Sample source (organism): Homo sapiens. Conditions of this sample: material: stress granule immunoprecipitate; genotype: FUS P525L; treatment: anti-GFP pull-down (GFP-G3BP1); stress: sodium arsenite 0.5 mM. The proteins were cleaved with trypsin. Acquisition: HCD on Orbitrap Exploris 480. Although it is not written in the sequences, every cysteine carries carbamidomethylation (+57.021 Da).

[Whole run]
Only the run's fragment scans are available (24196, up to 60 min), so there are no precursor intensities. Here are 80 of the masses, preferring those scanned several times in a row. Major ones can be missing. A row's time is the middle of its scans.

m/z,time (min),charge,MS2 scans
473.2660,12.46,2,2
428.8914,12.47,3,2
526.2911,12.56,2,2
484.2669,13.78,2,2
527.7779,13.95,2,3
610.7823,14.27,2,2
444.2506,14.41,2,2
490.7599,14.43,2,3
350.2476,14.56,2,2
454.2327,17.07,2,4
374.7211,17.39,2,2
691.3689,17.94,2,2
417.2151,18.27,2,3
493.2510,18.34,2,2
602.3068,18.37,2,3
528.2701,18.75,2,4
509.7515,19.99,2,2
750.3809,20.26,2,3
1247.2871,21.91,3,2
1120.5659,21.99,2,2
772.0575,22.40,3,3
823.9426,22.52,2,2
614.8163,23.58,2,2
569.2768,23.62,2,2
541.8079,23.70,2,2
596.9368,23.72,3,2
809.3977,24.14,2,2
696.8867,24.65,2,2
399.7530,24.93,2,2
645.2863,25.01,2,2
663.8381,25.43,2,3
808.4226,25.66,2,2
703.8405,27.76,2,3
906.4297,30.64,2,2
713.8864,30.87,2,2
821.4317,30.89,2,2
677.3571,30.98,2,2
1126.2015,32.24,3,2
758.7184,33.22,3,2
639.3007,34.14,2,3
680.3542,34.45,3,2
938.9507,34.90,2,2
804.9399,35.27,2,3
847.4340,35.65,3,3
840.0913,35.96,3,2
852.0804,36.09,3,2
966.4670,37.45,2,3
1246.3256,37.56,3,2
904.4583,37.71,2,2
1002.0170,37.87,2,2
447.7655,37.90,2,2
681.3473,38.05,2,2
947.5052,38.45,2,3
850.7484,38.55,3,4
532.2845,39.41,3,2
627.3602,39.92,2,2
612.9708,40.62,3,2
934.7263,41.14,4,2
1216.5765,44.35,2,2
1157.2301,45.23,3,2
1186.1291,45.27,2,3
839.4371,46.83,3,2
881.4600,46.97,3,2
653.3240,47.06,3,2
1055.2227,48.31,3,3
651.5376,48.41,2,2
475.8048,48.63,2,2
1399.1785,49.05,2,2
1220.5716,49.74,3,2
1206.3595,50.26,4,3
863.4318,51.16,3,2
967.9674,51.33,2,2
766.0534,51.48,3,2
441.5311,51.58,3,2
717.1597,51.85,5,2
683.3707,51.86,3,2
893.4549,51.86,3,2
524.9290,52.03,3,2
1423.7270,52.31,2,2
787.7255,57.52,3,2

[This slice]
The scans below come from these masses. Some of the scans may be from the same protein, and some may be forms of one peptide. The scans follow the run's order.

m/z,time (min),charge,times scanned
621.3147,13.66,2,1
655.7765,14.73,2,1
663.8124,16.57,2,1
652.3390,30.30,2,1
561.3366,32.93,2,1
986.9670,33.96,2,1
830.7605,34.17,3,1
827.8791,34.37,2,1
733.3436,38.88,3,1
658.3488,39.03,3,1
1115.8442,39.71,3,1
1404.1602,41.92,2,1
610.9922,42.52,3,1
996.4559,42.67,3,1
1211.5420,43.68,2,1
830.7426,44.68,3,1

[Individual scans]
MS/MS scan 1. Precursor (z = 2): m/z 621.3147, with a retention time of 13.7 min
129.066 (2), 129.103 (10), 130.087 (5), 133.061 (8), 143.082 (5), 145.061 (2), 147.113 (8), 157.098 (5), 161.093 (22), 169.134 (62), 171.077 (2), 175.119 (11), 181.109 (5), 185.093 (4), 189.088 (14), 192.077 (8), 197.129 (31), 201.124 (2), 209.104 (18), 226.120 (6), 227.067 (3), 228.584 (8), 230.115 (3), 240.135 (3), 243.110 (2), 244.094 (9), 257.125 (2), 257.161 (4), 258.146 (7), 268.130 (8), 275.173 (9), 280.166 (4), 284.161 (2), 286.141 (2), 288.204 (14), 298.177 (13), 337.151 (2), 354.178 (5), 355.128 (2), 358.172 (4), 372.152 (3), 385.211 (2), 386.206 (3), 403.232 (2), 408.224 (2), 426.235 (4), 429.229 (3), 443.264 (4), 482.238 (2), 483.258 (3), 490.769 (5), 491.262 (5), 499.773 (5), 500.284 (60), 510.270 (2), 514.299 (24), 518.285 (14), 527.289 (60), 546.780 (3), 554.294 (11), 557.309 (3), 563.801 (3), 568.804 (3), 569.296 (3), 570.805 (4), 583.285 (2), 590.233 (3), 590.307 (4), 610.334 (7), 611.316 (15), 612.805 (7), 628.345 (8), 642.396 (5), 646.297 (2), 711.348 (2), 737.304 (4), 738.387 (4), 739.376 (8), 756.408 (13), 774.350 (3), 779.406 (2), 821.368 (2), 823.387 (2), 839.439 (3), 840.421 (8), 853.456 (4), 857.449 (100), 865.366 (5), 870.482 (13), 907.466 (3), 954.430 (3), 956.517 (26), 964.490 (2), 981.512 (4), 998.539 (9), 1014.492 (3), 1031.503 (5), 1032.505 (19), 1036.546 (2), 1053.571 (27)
Peak assignments: 514.30: y4; 288.20: y2; 870.48: y7; 175.12: y1; 998.54: y8; 244.09: b2; 612.81: prec-NH3^2; 642.40: y5; 499.77: y8^2; 491.26: y8-NH3^2; 490.77: y8-H2O^2; 981.51: y8-NH3; 853.46: y7-NH3; 563.80: y9^2; 372.15: b3; 227.07: b2-NH3; 954.43: b8; 355.13: b3-NH3
Top candidate: DQQNNKPEIR
Probability correct: 90%

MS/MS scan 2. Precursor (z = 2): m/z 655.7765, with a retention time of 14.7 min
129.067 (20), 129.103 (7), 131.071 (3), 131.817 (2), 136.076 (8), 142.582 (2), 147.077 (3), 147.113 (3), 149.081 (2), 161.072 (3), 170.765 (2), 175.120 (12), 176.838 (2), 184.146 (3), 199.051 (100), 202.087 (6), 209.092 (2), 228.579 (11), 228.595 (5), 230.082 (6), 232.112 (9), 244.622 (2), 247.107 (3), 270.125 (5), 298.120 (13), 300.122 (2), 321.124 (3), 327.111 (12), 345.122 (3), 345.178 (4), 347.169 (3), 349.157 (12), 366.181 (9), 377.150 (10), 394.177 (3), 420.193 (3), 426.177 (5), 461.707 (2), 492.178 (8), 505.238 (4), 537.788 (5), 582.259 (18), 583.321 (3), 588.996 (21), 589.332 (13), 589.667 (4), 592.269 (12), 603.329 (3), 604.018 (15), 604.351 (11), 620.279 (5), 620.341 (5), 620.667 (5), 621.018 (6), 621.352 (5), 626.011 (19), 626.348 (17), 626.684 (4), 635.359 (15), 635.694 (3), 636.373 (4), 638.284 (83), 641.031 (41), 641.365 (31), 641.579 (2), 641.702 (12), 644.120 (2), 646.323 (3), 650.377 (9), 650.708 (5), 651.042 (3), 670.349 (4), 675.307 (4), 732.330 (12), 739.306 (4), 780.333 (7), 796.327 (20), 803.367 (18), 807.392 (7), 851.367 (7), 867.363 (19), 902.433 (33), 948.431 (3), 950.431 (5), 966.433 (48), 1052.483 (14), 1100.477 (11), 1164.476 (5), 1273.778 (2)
Peak assignments: none
Top candidate: not identified

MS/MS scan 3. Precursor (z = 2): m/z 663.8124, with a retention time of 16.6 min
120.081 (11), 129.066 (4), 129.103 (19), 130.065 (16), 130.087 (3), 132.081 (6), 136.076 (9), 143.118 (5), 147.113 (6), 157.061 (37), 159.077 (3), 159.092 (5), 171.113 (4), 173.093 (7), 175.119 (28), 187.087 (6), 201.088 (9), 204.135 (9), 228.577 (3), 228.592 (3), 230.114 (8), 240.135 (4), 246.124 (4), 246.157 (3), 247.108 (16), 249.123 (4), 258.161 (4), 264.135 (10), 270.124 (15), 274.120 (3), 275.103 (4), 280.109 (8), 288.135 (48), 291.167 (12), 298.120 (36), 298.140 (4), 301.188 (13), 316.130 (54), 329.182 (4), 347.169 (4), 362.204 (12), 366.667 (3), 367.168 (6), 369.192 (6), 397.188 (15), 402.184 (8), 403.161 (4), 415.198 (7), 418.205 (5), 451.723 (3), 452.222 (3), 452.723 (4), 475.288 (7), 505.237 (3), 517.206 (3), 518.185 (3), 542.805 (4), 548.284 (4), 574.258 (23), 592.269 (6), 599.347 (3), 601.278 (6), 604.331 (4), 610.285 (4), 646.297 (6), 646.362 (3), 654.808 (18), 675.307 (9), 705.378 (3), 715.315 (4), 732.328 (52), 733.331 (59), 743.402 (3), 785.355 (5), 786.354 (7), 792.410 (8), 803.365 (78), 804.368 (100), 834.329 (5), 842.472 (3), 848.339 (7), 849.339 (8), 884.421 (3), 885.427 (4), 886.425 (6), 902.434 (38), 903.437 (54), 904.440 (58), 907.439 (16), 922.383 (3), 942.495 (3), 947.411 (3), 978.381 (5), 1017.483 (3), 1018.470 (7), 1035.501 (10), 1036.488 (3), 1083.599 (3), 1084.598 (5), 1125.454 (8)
Peak assignments: 129.10: y1-H2O; 654.81: prec-H2O^2; 907.44: y9; 291.17: y3; 362.20: y4; 264.14: a2; 1035.50: y10; 204.14: y2; 136.08: immonium Y; 792.41: y8; 1018.47: y10-NH3; 475.29: y5; 147.11: y1; 834.33: b7-H2O; 275.10: b2-NH3; 403.16: b3-NH3; 604.33: y6; 274.12: b2-H2O; 705.38: y7; 1017.48: y10-H2O; 517.21: b4-H2O; 130.09: y1-NH3; 947.41: b8-H2O; 518.19: b4-NH3
Top candidate: QYQDSTEIASGK
Probability correct: 90%

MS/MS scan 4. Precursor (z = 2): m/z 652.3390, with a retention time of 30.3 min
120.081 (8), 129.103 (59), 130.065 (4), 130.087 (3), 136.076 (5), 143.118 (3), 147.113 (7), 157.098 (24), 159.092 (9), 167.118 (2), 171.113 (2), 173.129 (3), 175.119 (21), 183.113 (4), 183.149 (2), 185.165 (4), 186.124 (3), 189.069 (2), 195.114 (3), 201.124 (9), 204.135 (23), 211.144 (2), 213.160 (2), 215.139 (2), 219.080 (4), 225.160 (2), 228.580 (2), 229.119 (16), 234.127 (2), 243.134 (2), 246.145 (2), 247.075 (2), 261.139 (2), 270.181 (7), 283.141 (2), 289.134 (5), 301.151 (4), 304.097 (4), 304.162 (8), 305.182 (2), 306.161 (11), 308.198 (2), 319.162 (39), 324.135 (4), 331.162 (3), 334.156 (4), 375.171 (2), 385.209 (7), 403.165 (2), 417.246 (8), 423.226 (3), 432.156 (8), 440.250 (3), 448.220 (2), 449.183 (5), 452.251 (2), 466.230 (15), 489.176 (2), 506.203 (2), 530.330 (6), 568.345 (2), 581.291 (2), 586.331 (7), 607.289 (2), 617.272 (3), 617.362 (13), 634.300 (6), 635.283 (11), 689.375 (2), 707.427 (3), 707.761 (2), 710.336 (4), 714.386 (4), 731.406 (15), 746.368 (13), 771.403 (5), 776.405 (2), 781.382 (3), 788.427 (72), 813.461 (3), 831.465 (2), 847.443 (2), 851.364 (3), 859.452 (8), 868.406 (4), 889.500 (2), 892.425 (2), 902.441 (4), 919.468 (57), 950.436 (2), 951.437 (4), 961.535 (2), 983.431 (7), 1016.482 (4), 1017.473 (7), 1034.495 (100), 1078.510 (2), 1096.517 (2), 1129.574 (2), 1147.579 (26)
Peak assignments: 1034.50: y9; 788.43: y7; 129.10: a2; 919.47: y8; 1147.58: y10; 157.10: b2; 175.12: y1; 229.12: int. ID; 731.41: y6; 617.36: y5; 201.12: int. SL; 304.16: y2; 417.25: y3; 1017.47: y9-NH3; 385.21: b4; 270.18: b3; 530.33: y4; 771.40: y7-NH3; 219.08: int. DM-CO; 304.10: int. DMG; 185.17: int. VI-CO; 1016.48: y9-H2O; 902.44: y8-NH3; 183.11: int. SL-H2O; 173.13: int. SL-CO; 213.16: int. VI; 243.13: int. IE; 215.14: int. IE-CO; 247.08: int. DM; 189.07: int. MG
Top candidate: GVIDMGNSLIER
Probability correct: 99%

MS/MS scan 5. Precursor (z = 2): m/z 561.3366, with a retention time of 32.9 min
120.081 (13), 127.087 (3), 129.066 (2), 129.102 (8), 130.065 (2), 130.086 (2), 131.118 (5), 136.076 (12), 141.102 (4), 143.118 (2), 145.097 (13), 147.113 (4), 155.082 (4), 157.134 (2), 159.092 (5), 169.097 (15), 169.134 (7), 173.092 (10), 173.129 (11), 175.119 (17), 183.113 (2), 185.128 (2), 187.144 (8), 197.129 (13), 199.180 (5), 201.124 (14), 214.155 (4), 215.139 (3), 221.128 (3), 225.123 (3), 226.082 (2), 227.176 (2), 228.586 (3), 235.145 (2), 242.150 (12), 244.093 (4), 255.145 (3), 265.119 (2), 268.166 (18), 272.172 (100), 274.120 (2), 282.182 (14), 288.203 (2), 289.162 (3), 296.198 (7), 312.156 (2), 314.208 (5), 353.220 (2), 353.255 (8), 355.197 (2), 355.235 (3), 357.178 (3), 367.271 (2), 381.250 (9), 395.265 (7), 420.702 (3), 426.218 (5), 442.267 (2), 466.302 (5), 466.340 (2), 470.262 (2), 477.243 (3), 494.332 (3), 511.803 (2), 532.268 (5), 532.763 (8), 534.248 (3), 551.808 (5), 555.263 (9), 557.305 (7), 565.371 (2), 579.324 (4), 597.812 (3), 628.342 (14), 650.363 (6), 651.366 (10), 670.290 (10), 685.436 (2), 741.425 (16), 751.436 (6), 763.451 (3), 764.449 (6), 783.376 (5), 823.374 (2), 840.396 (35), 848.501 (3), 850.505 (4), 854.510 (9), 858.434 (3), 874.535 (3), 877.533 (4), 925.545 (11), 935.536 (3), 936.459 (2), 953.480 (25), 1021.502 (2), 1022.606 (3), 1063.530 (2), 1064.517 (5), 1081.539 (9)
Peak assignments: 272.17: y2; 268.17: b3; 175.12: y1; 741.43: y7; 628.34: y6; 282.18: int. PAI; 197.13: b2; 242.15: int. LAG; 925.55: y9; 381.25: b4; 854.51: y8; 353.26: a4; 169.13: a2; 395.27: int. PAIL; 557.31: y5; 466.30: int. PAILA; 850.51: b9; 355.24: int. ILAG; 255.15: y2-NH3; 494.33: b5; 357.18: int. AGLD; 1022.61: y10; 511.80: y10^2; 565.37: b6; 466.34: a5
Top candidate: VPAILAGLDPR
Probability correct: 99%
Another precursor seems to contribute: ATLSLLQLGLDEHNR [z=3] - 173.09: b2; 289.16: y2; 426.22: y3; 555.26: y4; 670.29: y5; 783.38: y6; 840.40: y7; 953.48: y8; 1081.54: y9

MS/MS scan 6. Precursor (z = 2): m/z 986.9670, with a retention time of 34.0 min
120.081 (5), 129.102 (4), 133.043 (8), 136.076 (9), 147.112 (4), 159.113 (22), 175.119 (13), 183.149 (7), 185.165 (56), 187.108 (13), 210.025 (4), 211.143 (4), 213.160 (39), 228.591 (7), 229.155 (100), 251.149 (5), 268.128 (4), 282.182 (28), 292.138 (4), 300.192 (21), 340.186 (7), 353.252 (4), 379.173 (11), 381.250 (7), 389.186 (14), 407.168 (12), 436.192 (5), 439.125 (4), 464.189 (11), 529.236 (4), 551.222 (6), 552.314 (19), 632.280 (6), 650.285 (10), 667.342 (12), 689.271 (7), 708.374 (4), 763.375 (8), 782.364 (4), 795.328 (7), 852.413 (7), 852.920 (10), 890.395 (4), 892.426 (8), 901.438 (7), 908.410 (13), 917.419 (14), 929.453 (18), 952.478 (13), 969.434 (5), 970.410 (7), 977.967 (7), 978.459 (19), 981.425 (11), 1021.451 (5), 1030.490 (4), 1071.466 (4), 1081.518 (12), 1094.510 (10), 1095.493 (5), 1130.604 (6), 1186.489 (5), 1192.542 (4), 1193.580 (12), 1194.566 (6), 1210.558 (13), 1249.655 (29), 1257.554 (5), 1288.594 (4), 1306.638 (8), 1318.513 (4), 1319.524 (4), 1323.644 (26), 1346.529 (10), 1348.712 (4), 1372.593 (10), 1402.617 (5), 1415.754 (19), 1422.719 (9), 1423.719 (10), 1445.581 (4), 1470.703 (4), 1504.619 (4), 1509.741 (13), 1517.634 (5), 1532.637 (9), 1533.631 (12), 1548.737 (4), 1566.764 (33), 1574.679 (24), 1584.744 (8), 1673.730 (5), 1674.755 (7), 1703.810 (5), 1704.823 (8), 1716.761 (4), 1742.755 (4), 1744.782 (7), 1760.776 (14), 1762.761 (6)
Peak assignments: 1566.76: y14; 282.18: int. SVL-H2O; 1323.64: y11; 300.19: int. SVL; 978.46: prec-NH3^2; 552.31: y4; 929.45: y17^2; 1210.56: y10; 1509.74: y13; 952.48: y8; 175.12: y1; 667.34: y5; 1081.52: y9; 407.17: b4; 464.19: b5; 379.17: a4; 852.92: y15^2 iso1; 650.29: b7; 1423.72: y12 iso1; 1422.72: y12; 136.08: immonium Y; 763.38: b8; 892.43: b9; 1704.82: y15 iso1; 977.97: prec-H2O^2; 852.41: y15^2; 632.28: b7-H2O; 551.22: b6; 436.19: a5; 1703.81: y15; 1021.45: b10; 782.36: y6; 292.14: int. GPH; 1192.54: y10-H2O; 1548.74: y14-H2O; 1288.59: b13-H2O
Top candidate: DGPHGSVLEEGLDDYLTR
Probability correct: 99%

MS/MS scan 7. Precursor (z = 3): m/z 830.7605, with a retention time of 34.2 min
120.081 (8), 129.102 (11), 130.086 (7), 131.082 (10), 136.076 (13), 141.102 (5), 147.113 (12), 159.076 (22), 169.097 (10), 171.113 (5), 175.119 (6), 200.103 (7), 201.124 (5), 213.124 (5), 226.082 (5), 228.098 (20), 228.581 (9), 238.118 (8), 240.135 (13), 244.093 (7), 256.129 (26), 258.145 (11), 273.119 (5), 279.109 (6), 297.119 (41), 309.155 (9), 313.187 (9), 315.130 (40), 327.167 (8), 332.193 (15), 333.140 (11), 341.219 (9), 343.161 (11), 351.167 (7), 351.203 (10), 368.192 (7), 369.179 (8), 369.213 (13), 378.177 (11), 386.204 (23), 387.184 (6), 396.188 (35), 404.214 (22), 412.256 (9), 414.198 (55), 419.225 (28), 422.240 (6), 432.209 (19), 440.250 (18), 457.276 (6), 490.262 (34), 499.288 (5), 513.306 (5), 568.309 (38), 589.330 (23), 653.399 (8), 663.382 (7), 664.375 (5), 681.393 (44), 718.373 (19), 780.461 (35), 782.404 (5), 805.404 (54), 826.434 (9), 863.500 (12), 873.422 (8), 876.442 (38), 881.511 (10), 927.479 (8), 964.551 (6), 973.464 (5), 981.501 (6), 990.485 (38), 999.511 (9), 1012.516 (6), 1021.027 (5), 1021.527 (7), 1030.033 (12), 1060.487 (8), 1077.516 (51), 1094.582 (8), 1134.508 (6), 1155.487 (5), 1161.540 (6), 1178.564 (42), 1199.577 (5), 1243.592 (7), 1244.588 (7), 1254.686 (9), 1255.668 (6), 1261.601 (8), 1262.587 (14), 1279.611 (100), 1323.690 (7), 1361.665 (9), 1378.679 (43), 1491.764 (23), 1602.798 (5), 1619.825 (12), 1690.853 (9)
Peak assignments: 1279.61: y13; 414.20: b5-H2O; 805.40: y8; 1077.52: y11; 1378.68: y14; 1178.56: y12; 315.13: b4-H2O; 568.31: int. PASLAQ; 990.49: y10; 876.44: y9; 490.26: y5; 419.23: y4; 256.13: int. PAS; 589.33: y6; 1491.76: y15; 404.21: a5; 159.08: b2; 228.10: b3-H2O; 718.37: y7; 432.21: b5; 440.25: int. PASLA; 332.19: y3; 1262.59: y13-NH3; 369.21: int. PASL; 1030.03: y21^2; 1619.83: y16; 147.11: y1; 129.10: y1-H2O; 258.15: y2-NH3; 333.14: b4; 169.10: int. PA; 131.08: a2; 341.22: int. QLV; 313.19: int. LAQ; 1690.85: y17; 999.51: b11; 1361.67: y14-NH3; 412.26: int. AQLV; 238.12: int. PAS-H2O; 1261.60: y13-H2O; 1060.49: y11-NH3; 1094.58: b12-H2O; 1021.53: y21-NH3^2; 200.10: int. AQ; 130.09: y1-NH3; 1161.54: y12-NH3; 973.46: y10-NH3; 201.12: int. SL; 171.11: int. VA; 273.12: int. SNA; 1021.03: y21-H2O^2; 141.10: int. PA-CO; 1602.80: y16-NH3; 782.40: b9-H2O
Top candidate: ASSSVPASLAQLVTTSNASEVASGQK
Probability correct: 99%

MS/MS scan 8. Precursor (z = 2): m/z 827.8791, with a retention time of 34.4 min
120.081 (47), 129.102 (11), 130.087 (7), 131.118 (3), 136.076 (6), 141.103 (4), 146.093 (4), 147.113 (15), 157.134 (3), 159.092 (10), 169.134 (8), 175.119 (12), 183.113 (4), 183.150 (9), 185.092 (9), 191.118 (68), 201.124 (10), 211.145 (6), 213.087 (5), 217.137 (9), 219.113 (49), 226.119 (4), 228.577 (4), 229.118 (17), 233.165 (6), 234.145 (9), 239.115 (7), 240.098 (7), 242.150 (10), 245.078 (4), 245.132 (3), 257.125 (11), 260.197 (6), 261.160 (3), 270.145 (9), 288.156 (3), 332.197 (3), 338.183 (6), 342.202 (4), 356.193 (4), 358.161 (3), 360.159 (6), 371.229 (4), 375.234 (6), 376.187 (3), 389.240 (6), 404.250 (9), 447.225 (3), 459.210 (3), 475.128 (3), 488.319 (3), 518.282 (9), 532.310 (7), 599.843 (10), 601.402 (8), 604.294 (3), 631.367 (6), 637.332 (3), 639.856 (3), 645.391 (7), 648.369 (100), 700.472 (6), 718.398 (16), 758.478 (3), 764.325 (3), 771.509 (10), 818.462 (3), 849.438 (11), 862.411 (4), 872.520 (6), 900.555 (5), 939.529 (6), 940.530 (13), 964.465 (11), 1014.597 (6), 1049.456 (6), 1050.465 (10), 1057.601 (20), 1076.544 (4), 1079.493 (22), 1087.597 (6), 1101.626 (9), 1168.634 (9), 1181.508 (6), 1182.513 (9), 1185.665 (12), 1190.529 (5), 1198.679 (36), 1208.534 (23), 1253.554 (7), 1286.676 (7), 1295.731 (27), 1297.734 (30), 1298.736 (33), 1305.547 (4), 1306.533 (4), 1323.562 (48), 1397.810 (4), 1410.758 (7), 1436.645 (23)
Peak assignments: 191.12: a2; 219.11: b2; 1323.56: y11; 120.08: immonium F; 1208.53: y10; 1436.65: y12; 1079.49: y9; 718.40: y6; 147.11: y1; 129.10: y1-H2O; 849.44: y7; 964.47: y8; 518.28: y4; 130.09: y1-NH3; 260.20: y2; 389.24: y3; 631.37: y5; 1190.53: y10-H2O; 1305.55: y11-H2O; 371.23: y3-H2O; 1306.53: y11-NH3; 332.20: b3; 376.19: int. FLD; 447.23: b4; 475.13: int. DEDD; 358.16: int. LDE; 459.21: int. SLEE
Top candidate: AFLDEDDMSLEEIK
Probability correct: 99%
Another precursor seems to contribute: LMDPPSNEAVLLSIR [z=2] - 175.12: y1; 245.13: b2; 360.16: b3; 375.23: y3; 488.32: y4; 601.40: y5; 700.47: y6; 771.51: y7; 900.56: y8; 1014.60: y9; 1101.63: y10; 1198.68: y11; 1295.73: y12; 1410.76: y13

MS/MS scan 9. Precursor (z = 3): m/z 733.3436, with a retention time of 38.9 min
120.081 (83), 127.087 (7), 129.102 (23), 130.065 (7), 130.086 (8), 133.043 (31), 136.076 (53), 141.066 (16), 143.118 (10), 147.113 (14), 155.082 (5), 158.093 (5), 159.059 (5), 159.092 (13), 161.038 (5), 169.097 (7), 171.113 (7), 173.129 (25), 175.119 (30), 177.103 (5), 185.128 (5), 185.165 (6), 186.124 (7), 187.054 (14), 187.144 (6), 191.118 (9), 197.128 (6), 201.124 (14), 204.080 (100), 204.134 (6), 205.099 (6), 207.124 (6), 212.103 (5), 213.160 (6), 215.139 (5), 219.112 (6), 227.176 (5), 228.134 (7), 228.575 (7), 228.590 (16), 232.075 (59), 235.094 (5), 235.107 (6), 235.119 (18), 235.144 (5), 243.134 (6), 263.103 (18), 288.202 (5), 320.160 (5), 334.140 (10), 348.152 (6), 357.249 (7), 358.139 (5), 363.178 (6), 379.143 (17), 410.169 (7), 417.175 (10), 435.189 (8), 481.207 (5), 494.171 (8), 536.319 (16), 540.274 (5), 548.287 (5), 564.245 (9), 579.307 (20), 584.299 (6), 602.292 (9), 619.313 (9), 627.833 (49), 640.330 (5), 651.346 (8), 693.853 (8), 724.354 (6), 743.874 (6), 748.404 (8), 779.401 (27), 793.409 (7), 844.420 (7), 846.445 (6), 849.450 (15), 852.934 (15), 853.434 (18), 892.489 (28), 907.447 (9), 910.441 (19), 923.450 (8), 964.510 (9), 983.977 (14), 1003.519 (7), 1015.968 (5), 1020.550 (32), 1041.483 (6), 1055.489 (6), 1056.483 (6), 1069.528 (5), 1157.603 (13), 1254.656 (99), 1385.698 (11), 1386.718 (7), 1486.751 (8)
Peak assignments: 204.08: a2; 1254.66: y10; 120.08: immonium F; 232.08: b2; 627.83: y10^2; 1020.55: y8; 133.04: a1; 175.12: y1; 892.49: y7; 779.40: y6; 579.31: y9^2; 910.44: y15^2; 853.43: y14^2 iso1; 235.12: int. PH; 263.10: int. FD; 379.14: b3; 536.32: y4; 852.93: y14^2; 983.98: y16^2; 1157.60: y9; 1385.70: y11; 334.14: int. AFD; 619.31: y10-NH3^2; 191.12: int. AF-CO; 435.19: int. DFAT; 494.17: b4; 1486.75: y12; 651.35: y5; 844.42: y14-NH3^2; 410.17: int. FDF; 1003.52: y8-NH3; 235.11: int. FD-CO; 207.12: int. PH-CO; 743.87: y12^2; 363.18: int. PHQ; 219.11: int. AF; 288.20: y2; 320.16: int. FAT; 481.21: int. AFDF; 158.09: y1-NH3
Top candidate: CAFDFATMPHQLQDTFLR
Probability correct: 99%

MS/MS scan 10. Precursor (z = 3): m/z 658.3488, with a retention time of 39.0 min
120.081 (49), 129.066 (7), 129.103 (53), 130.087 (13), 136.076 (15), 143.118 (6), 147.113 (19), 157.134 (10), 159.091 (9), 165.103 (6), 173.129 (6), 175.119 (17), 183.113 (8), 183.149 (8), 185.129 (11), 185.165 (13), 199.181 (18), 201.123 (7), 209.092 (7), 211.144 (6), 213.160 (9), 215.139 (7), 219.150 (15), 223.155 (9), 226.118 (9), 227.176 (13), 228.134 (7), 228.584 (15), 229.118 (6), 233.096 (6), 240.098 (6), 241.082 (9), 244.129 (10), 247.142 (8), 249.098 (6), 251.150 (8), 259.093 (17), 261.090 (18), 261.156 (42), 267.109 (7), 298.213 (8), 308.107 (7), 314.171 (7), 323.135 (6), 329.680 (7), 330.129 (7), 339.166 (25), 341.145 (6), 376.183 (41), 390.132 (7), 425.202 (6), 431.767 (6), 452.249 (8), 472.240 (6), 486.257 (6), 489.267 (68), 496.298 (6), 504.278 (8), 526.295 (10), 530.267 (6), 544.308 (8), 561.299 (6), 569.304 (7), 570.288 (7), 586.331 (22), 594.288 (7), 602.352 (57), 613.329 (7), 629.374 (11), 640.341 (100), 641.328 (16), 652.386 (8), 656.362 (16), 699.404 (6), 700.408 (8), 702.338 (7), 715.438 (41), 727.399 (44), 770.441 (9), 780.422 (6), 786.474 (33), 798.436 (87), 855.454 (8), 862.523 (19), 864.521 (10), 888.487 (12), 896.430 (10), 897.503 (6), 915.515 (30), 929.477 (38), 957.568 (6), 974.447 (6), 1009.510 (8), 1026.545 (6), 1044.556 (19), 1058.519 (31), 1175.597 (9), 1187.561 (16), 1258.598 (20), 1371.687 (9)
Peak assignments: 798.44: b8; 489.27: y4; 602.35: y5; 129.10: y1-H2O; 727.40: b7; 261.16: y2; 376.18: y3; 715.44: y6; 929.48: b9; 786.47: y7; 1058.52: b10; 915.52: y8; 1258.60: b12; 1044.56: y9; 147.11: y1; 199.18: int. LI-CO; 261.09: int. ME; 259.09: int. EE; 1187.56: b11; 656.36: b6; 227.18: int. LI; 130.09: y1-NH3; 185.13: int. AL; 157.13: int. AL-CO; 244.13: y2-NH3; 241.08: int. EE-H2O; 770.44: a8; 1175.60: y10; 1371.69: b13; 298.21: int. ALI; 201.12: int. DL-CO; 330.13: int. EEA; 594.29: b11^2; 390.13: int. MEE; 314.17: int. EAL; 129.07: int. GA; 780.42: b8-H2O; 897.50: y8-H2O; 233.10: int. ME-CO; 1026.55: y9-H2O; 229.12: int. DL; 472.24: y4-NH3; 486.26: b4; 699.40: a7
Top candidate: KIEDLGAAMEEALILDNK
Probability correct: 99%

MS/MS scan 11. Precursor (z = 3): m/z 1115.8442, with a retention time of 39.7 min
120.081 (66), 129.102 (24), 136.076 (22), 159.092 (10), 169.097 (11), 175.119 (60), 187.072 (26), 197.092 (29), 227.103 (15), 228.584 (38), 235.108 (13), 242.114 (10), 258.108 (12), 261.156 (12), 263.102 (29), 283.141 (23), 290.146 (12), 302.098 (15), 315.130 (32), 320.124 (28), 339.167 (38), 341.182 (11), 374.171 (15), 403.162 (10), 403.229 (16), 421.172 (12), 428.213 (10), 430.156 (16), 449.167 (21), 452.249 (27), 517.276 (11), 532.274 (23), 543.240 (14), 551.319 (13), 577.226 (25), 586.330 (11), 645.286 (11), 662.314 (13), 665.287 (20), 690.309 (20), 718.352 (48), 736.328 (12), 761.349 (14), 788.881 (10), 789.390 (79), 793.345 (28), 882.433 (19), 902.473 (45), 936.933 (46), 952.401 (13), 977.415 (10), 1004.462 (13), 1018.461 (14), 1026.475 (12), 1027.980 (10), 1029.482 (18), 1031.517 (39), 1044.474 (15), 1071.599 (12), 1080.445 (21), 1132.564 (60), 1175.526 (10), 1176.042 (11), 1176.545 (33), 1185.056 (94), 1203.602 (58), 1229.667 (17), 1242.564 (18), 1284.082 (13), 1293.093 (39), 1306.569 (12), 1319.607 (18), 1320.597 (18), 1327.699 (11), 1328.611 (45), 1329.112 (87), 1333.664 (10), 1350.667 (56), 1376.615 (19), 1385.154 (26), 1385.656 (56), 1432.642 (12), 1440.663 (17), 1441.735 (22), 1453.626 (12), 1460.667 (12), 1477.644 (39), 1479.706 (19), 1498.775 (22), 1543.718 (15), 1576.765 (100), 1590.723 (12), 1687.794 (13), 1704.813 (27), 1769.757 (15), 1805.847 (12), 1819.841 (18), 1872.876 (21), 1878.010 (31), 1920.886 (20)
Peak assignments: 1576.77: y13; 1185.06: y20^2; 1329.11: y23^2 iso1; 789.39: y6; 120.08: immonium F; 175.12: y1; 1132.56: y9; 1203.60: y10; 1385.66: y24^2 iso1; 1350.67: y11; 718.35: y5; 902.47: y7; 1328.61: y23^2; 1293.09: y22^2; 1031.52: y8; 1176.55: y20-NH3^2; 315.13: int. GEQ; 263.10: b2; 320.12: b3; 1704.81: y14; 187.07: int. GE; 1385.15: y24^2; 577.23: b5; 532.27: y4; 449.17: b4; 1920.89: y16; 665.29: int. PVDHTD; 690.31: b6; 1479.71: y12; 1242.56: y21^2; 1029.48: y17^2; 1319.61: y23-H2O^2; 1819.84: y15; 1440.66: y25-NH3^2; 430.16: int. DGEQ; 403.23: y3; 302.10: int. DGE; 1769.76: b16; 374.17: int. PEF; 227.10: int. PE; 761.35: b7; 1284.08: y22-H2O^2; 662.31: a6; 235.11: a2; 1687.79: y14-NH3; 258.11: int. EQ; 1590.72: y28-H2O^2; 290.15: y2; 421.17: a4; 1176.04: y20-H2O^2; 977.42: b9; 159.09: immonium W; 788.88: y13^2; 428.21: int. GEQL
Top candidate: FDGEQLATDPVDHTDQPEFATELAWEIDR
Probability correct: 99%

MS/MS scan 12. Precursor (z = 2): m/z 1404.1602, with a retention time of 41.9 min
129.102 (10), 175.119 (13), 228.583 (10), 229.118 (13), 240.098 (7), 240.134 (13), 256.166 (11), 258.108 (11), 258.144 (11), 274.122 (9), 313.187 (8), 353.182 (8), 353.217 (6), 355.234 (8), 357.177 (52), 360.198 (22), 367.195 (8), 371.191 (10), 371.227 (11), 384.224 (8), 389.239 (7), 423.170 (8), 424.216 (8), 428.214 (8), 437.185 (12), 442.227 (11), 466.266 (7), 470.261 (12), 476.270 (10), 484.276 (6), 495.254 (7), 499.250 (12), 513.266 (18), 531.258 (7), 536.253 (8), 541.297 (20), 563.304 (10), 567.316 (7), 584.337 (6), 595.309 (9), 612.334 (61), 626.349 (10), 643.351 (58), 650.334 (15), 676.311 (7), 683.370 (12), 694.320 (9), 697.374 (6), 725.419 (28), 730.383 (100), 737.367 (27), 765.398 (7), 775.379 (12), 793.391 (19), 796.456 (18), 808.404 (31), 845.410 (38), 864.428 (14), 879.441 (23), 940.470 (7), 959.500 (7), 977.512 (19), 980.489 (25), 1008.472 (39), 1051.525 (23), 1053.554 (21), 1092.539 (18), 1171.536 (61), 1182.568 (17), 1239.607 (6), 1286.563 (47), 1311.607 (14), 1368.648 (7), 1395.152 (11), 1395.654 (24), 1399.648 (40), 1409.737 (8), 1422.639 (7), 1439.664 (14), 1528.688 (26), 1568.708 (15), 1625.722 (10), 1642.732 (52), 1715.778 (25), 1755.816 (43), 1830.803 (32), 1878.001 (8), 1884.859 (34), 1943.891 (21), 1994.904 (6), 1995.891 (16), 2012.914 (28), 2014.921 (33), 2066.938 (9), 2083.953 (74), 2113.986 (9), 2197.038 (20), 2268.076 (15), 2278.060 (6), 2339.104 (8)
Peak assignments: 2014.92: y19; 1830.80: y17; 808.40: y8; 737.37: y7; 1715.78: y16; 980.49: y10; 1395.65: prec-NH3^2; 1051.53: y11; 879.44: y9; 1943.89: y18; 793.39: b6; 977.51: b8; 1092.54: b9; 1182.57: y12; 650.33: y6; 1568.71: y15; 1439.66: y14; 864.43: b7; 1311.61: y13; 240.13: b2-H2O; 437.19: int. LCY; 775.38: b6-H2O; 371.23: b3; 1395.15: prec-H2O^2; 258.14: b2; 563.30: y5; 476.27: y4; 129.10: y1-H2O; 694.32: b5; 2113.99: y20; 423.17: int. CYV; 536.25: int. LCYV; 531.26: b4; 1368.65: b11; 765.40: a6; 959.50: b8-H2O; 676.31: b5-H2O; 389.24: y3; 1422.64: y14-NH3; 1239.61: b10; 353.22: b3-H2O
Top candidate: EKLCYVALDFEQEMATAASSSSLEK
Probability correct: 99%
Another precursor seems to contribute: VEQIAAIAQELNELDYYDSPSVNAR [z=2] - 175.12: y1; 229.12: b2; 357.18: b3; 360.20: y3; 470.26: b4; 541.30: b5; 612.33: b6; 643.35: y6; 725.42: b7; 730.38: y7; 796.46: b8; 845.41: y8; 1008.47: y9; 1053.55: b10; 1171.54: y10; 1286.56: y11; 1399.65: y12; 1528.69: y13; 1642.73: y14; 1755.82: y15; 1884.86: y16; 2012.91: y17; 2083.95: y18; 2197.04: y19; 2268.08: y20; 2339.10: y21

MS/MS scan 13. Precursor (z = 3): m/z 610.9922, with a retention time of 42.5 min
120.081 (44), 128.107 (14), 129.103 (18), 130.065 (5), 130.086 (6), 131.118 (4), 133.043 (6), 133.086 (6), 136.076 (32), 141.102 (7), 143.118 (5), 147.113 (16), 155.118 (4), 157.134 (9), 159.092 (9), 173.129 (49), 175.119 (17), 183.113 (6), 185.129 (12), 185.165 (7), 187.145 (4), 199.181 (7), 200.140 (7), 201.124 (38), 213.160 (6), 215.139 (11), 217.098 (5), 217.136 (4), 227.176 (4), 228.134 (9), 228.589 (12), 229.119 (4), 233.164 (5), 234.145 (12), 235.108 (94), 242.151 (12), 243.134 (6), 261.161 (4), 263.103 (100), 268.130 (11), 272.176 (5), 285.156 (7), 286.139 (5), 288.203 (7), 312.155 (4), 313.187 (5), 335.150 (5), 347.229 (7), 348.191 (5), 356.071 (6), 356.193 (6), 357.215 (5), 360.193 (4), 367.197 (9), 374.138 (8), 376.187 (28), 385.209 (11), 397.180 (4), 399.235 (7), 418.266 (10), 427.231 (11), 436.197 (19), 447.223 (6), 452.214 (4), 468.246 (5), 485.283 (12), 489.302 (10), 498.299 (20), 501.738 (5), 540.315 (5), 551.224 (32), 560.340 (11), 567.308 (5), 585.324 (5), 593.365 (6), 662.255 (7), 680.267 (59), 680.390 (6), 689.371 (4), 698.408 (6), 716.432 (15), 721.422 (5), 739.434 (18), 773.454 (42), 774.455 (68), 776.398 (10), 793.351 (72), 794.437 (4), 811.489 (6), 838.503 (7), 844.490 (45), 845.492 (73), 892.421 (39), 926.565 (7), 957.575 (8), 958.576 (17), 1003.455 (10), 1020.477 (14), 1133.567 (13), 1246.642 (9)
Peak assignments: 793.35: y6; 680.27: y5; 173.13: a2; 892.42: y7; 201.12: b2; 551.22: y4; 436.20: y3; 175.12: y1; 1020.48: y8; 1133.57: y9; 268.13: int. TPS-H2O; 385.21: b4; 1003.46: y8-NH3; 1246.64: y10; 367.20: b4-H2O; 662.26: y5-H2O; 811.49: b8; 698.41: b7; 183.11: b2-H2O; 133.04: immonium C(cam); 357.22: a4; 468.25: b5-H2O; 501.74: y8-H2O^2; 286.14: int. TPS; 585.32: b6; 335.15: y2; 567.31: b6-H2O; 397.18: y6^2
Top candidate: VTPSTVLLQVLEDTCR
Probability correct: 99%
Another precursor seems to contribute: DFLAGGVAAAISK [z=2] - 147.11: y1; 234.15: y2; 263.10: b2; 347.23: y3; 376.19: b3; 418.27: y4; 447.22: b4; 489.30: y5; 560.34: y6; 716.43: y8; 773.45: y9; 844.49: y10; 957.58: y11

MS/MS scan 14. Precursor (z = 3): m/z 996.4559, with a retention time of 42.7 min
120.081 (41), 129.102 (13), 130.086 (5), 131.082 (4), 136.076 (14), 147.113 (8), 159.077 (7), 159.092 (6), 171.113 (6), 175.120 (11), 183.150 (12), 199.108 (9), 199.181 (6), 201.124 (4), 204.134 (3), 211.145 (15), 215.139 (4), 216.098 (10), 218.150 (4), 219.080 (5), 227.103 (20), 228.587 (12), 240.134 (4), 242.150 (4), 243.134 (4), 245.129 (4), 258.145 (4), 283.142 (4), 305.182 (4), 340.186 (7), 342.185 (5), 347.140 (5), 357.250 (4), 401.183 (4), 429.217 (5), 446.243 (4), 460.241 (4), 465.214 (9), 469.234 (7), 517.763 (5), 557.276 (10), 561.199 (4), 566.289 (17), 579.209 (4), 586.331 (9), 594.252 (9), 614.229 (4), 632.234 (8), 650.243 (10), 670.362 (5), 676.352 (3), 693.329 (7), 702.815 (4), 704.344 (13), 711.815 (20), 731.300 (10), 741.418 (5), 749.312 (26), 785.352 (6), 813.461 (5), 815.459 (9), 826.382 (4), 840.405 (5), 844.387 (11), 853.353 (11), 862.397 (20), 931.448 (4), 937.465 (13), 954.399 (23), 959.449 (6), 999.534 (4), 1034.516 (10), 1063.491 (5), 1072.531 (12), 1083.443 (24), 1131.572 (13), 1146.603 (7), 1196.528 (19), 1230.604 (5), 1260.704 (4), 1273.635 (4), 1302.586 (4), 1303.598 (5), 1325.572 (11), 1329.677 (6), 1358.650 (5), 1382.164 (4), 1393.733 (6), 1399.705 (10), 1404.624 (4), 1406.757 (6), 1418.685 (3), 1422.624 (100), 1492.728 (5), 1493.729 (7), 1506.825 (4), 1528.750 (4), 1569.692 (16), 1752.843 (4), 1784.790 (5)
Peak assignments: 1422.62: y12; 120.08: immonium F; 749.31: b8; 1083.44: y9; 954.40: y8; 227.10: int. PE; 711.82: y12^2; 862.40: b9; 1196.53: y10; 1569.69: y13; 211.15: int. LP; 129.10: y1-H2O; 704.34: int. PIMSQF; 183.15: int. LP-CO; 1072.53: b11; 1325.57: y11; 853.35: y7; 844.39: b9-H2O; 216.10: int. SQ; 731.30: b8-H2O; 650.24: b7; 557.28: int. PIMSQ; 594.25: y5; 199.11: int. PE-CO; 465.21: y4; 632.23: b7-H2O; 147.11: y1; 340.19: int. PEI; 693.33: y6; 159.08: int. SA; 785.35: y13^2; 959.45: b10; 171.11: int. AV; 429.22: int. PIMS; 1063.49: y18^2; 342.19: int. PIM; 219.08: int. SM; 130.09: y1-NH3; 1784.79: y15; 347.14: int. MSQ; 201.12: y2-NH3; 561.20: b6-H2O; 215.14: int. EI-CO; 579.21: b6; 1404.62: y12-H2O; 245.13: int. IM; 243.13: int. EI; 131.08: int. SA-CO; 305.18: y3; 218.15: y2; 702.82: y12-H2O^2
Top candidate: SGSSMEAVLPIMSQFPEIETCVECSAK
Probability correct: 99%

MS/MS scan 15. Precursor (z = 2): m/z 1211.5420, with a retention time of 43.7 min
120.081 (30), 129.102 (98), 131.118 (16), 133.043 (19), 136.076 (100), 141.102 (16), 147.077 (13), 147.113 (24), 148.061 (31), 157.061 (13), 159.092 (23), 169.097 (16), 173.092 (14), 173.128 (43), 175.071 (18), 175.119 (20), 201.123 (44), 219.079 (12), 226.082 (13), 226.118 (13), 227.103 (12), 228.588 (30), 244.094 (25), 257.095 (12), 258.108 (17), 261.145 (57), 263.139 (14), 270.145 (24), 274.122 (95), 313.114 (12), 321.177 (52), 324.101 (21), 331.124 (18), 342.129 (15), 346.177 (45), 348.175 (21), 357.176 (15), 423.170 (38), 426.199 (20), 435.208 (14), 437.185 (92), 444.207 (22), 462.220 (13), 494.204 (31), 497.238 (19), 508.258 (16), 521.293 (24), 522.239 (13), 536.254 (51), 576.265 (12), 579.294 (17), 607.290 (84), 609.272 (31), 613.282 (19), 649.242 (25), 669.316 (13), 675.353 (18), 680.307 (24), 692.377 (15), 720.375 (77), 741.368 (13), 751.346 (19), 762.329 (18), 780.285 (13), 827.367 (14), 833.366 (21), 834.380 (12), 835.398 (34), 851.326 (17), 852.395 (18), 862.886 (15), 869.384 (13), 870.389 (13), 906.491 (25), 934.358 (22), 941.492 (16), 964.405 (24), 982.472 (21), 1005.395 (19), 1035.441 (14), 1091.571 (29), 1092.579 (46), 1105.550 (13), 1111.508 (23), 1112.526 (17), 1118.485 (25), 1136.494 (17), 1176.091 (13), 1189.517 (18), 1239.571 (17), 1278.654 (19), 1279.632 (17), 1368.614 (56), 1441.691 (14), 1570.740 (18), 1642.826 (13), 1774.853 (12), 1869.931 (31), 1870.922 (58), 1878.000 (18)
Peak assignments: 136.08: immonium Y; 274.12: b2; 437.19: b3; 607.29: b5; 720.38: b6; 261.15: y2; 1368.61: b11; 536.25: b4; 423.17: int. CYV; 835.40: b7; 609.27: y6; 494.20: int. CYVA; 148.06: y1; 120.08: immonium F; 680.31: y7; 1111.51: b9; 348.18: y3; 982.47: b8; 751.35: y8; 133.04: immonium C(cam); 852.40: y9; 579.29: a5; 1239.57: b10; 508.26: a4; 692.38: a6; 435.21: y4; 522.24: y5; 834.38: y9-H2O
Top candidate: LCYVALDFEQEMATAASSSSLE
Probability correct: 99%

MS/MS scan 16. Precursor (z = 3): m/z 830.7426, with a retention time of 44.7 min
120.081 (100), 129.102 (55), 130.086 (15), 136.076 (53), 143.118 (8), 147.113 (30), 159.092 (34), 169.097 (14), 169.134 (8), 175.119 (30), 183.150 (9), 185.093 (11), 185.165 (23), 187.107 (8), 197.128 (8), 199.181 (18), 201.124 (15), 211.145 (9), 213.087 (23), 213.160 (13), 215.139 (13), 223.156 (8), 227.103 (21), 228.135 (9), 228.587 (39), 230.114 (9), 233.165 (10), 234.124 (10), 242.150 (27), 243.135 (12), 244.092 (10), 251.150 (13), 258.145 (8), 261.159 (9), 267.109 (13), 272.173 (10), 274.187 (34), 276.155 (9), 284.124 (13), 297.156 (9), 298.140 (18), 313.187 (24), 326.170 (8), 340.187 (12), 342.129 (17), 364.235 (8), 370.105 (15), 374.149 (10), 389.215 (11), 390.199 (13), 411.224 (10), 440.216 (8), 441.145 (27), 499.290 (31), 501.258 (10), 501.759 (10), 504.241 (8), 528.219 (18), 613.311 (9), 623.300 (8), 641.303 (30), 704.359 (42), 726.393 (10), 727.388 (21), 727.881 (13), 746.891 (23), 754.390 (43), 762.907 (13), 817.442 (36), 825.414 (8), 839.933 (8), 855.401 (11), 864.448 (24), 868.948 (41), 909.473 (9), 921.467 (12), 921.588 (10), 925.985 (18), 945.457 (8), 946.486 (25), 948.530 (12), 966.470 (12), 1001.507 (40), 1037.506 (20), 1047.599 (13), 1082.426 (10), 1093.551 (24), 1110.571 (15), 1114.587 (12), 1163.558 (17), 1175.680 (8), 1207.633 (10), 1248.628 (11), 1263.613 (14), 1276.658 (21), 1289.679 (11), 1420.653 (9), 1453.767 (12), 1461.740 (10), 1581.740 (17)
Peak assignments: 120.08: immonium F; 704.36: y6; 817.44: y7; 274.19: y2; 159.09: immonium W; 175.12: y1; 242.15: b2; 946.49: y8; 313.19: b3; 1093.55: y9; 298.14: int. PAE; 1581.74: y13; 342.13: int. PDE; 340.19: int. ELP; 389.22: y3; 411.22: int. PAEL; 623.30: int. PAELPD; 326.17: int. LPD; 504.24: y4
Top candidate: LQAWPAELPDEFFELTVDDVR
Probability correct: 99%

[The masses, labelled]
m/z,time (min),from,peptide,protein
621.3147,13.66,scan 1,DQQNNKPEIR,CEP120
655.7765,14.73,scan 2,unknown,-
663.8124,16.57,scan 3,QYQDSTEIASGK,CEP120
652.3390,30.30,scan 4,GVIDMGNSLIER,SPTAN1
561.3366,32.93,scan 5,VPAILAGLDPR,CEP120
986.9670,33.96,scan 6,DGPHGSVLEEGLDDYLTR,CEP120
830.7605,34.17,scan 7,ASSSVPASLAQLVTTSNASEVASGQK,CEP120
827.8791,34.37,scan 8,AFLDEDDMSLEEIK,ANKLE2
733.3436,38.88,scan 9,CAFDFATMPHQLQDTFLR,CEP120
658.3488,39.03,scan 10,KIEDLGAAMEEALILDNK,SPTAN1
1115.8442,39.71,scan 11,FDGEQLATDPVDHTDQPEFATELAWEIDR,CEP120
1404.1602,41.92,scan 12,EKLCYVALDFEQEMATAASSSSLEK,ACTG1 (or a close relative)
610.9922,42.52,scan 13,VTPSTVLLQVLEDTCR,ASPSCR1
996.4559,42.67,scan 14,SGSSMEAVLPIMSQFPEIETCVECSAK,RHOT2
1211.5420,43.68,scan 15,LCYVALDFEQEMATAASSSSLE,ACTG1 (or a close relative)
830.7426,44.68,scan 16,LQAWPAELPDEFFELTVDDVR,ASPSCR1

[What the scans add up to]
- Scans 1, 3, 5, 6, 7, 9 and 11: 7 peptides of Centrosomal protein of 120 kDa (CEP120, Q8N960). These scans cover residues 34-62, 155-165, 419-444, 510-527, 806-815, 917-928 and 930-947 of its 986 residues.
- Scans 4 and 10: 2 peptides of Spectrin alpha chain, non-erythrocytic 1 (SPTAN1, Q13813). These scans cover residues 1608-1619 and 2264-2281 of its 2472 residues.
- Scans 12 and 15: 2 peptides of Actin, cytoplasmic 2 (ACTG1, P63261). These scans cover residues 214-238 of its 375 residues. Each could also come from a close relative.
- Scans 13 and 16: 2 peptides of Tether containing UBX domain for GLUT4 (ASPSCR1, Q9BZE9). These scans cover residues 26-41 and 333-353 of its 553 residues.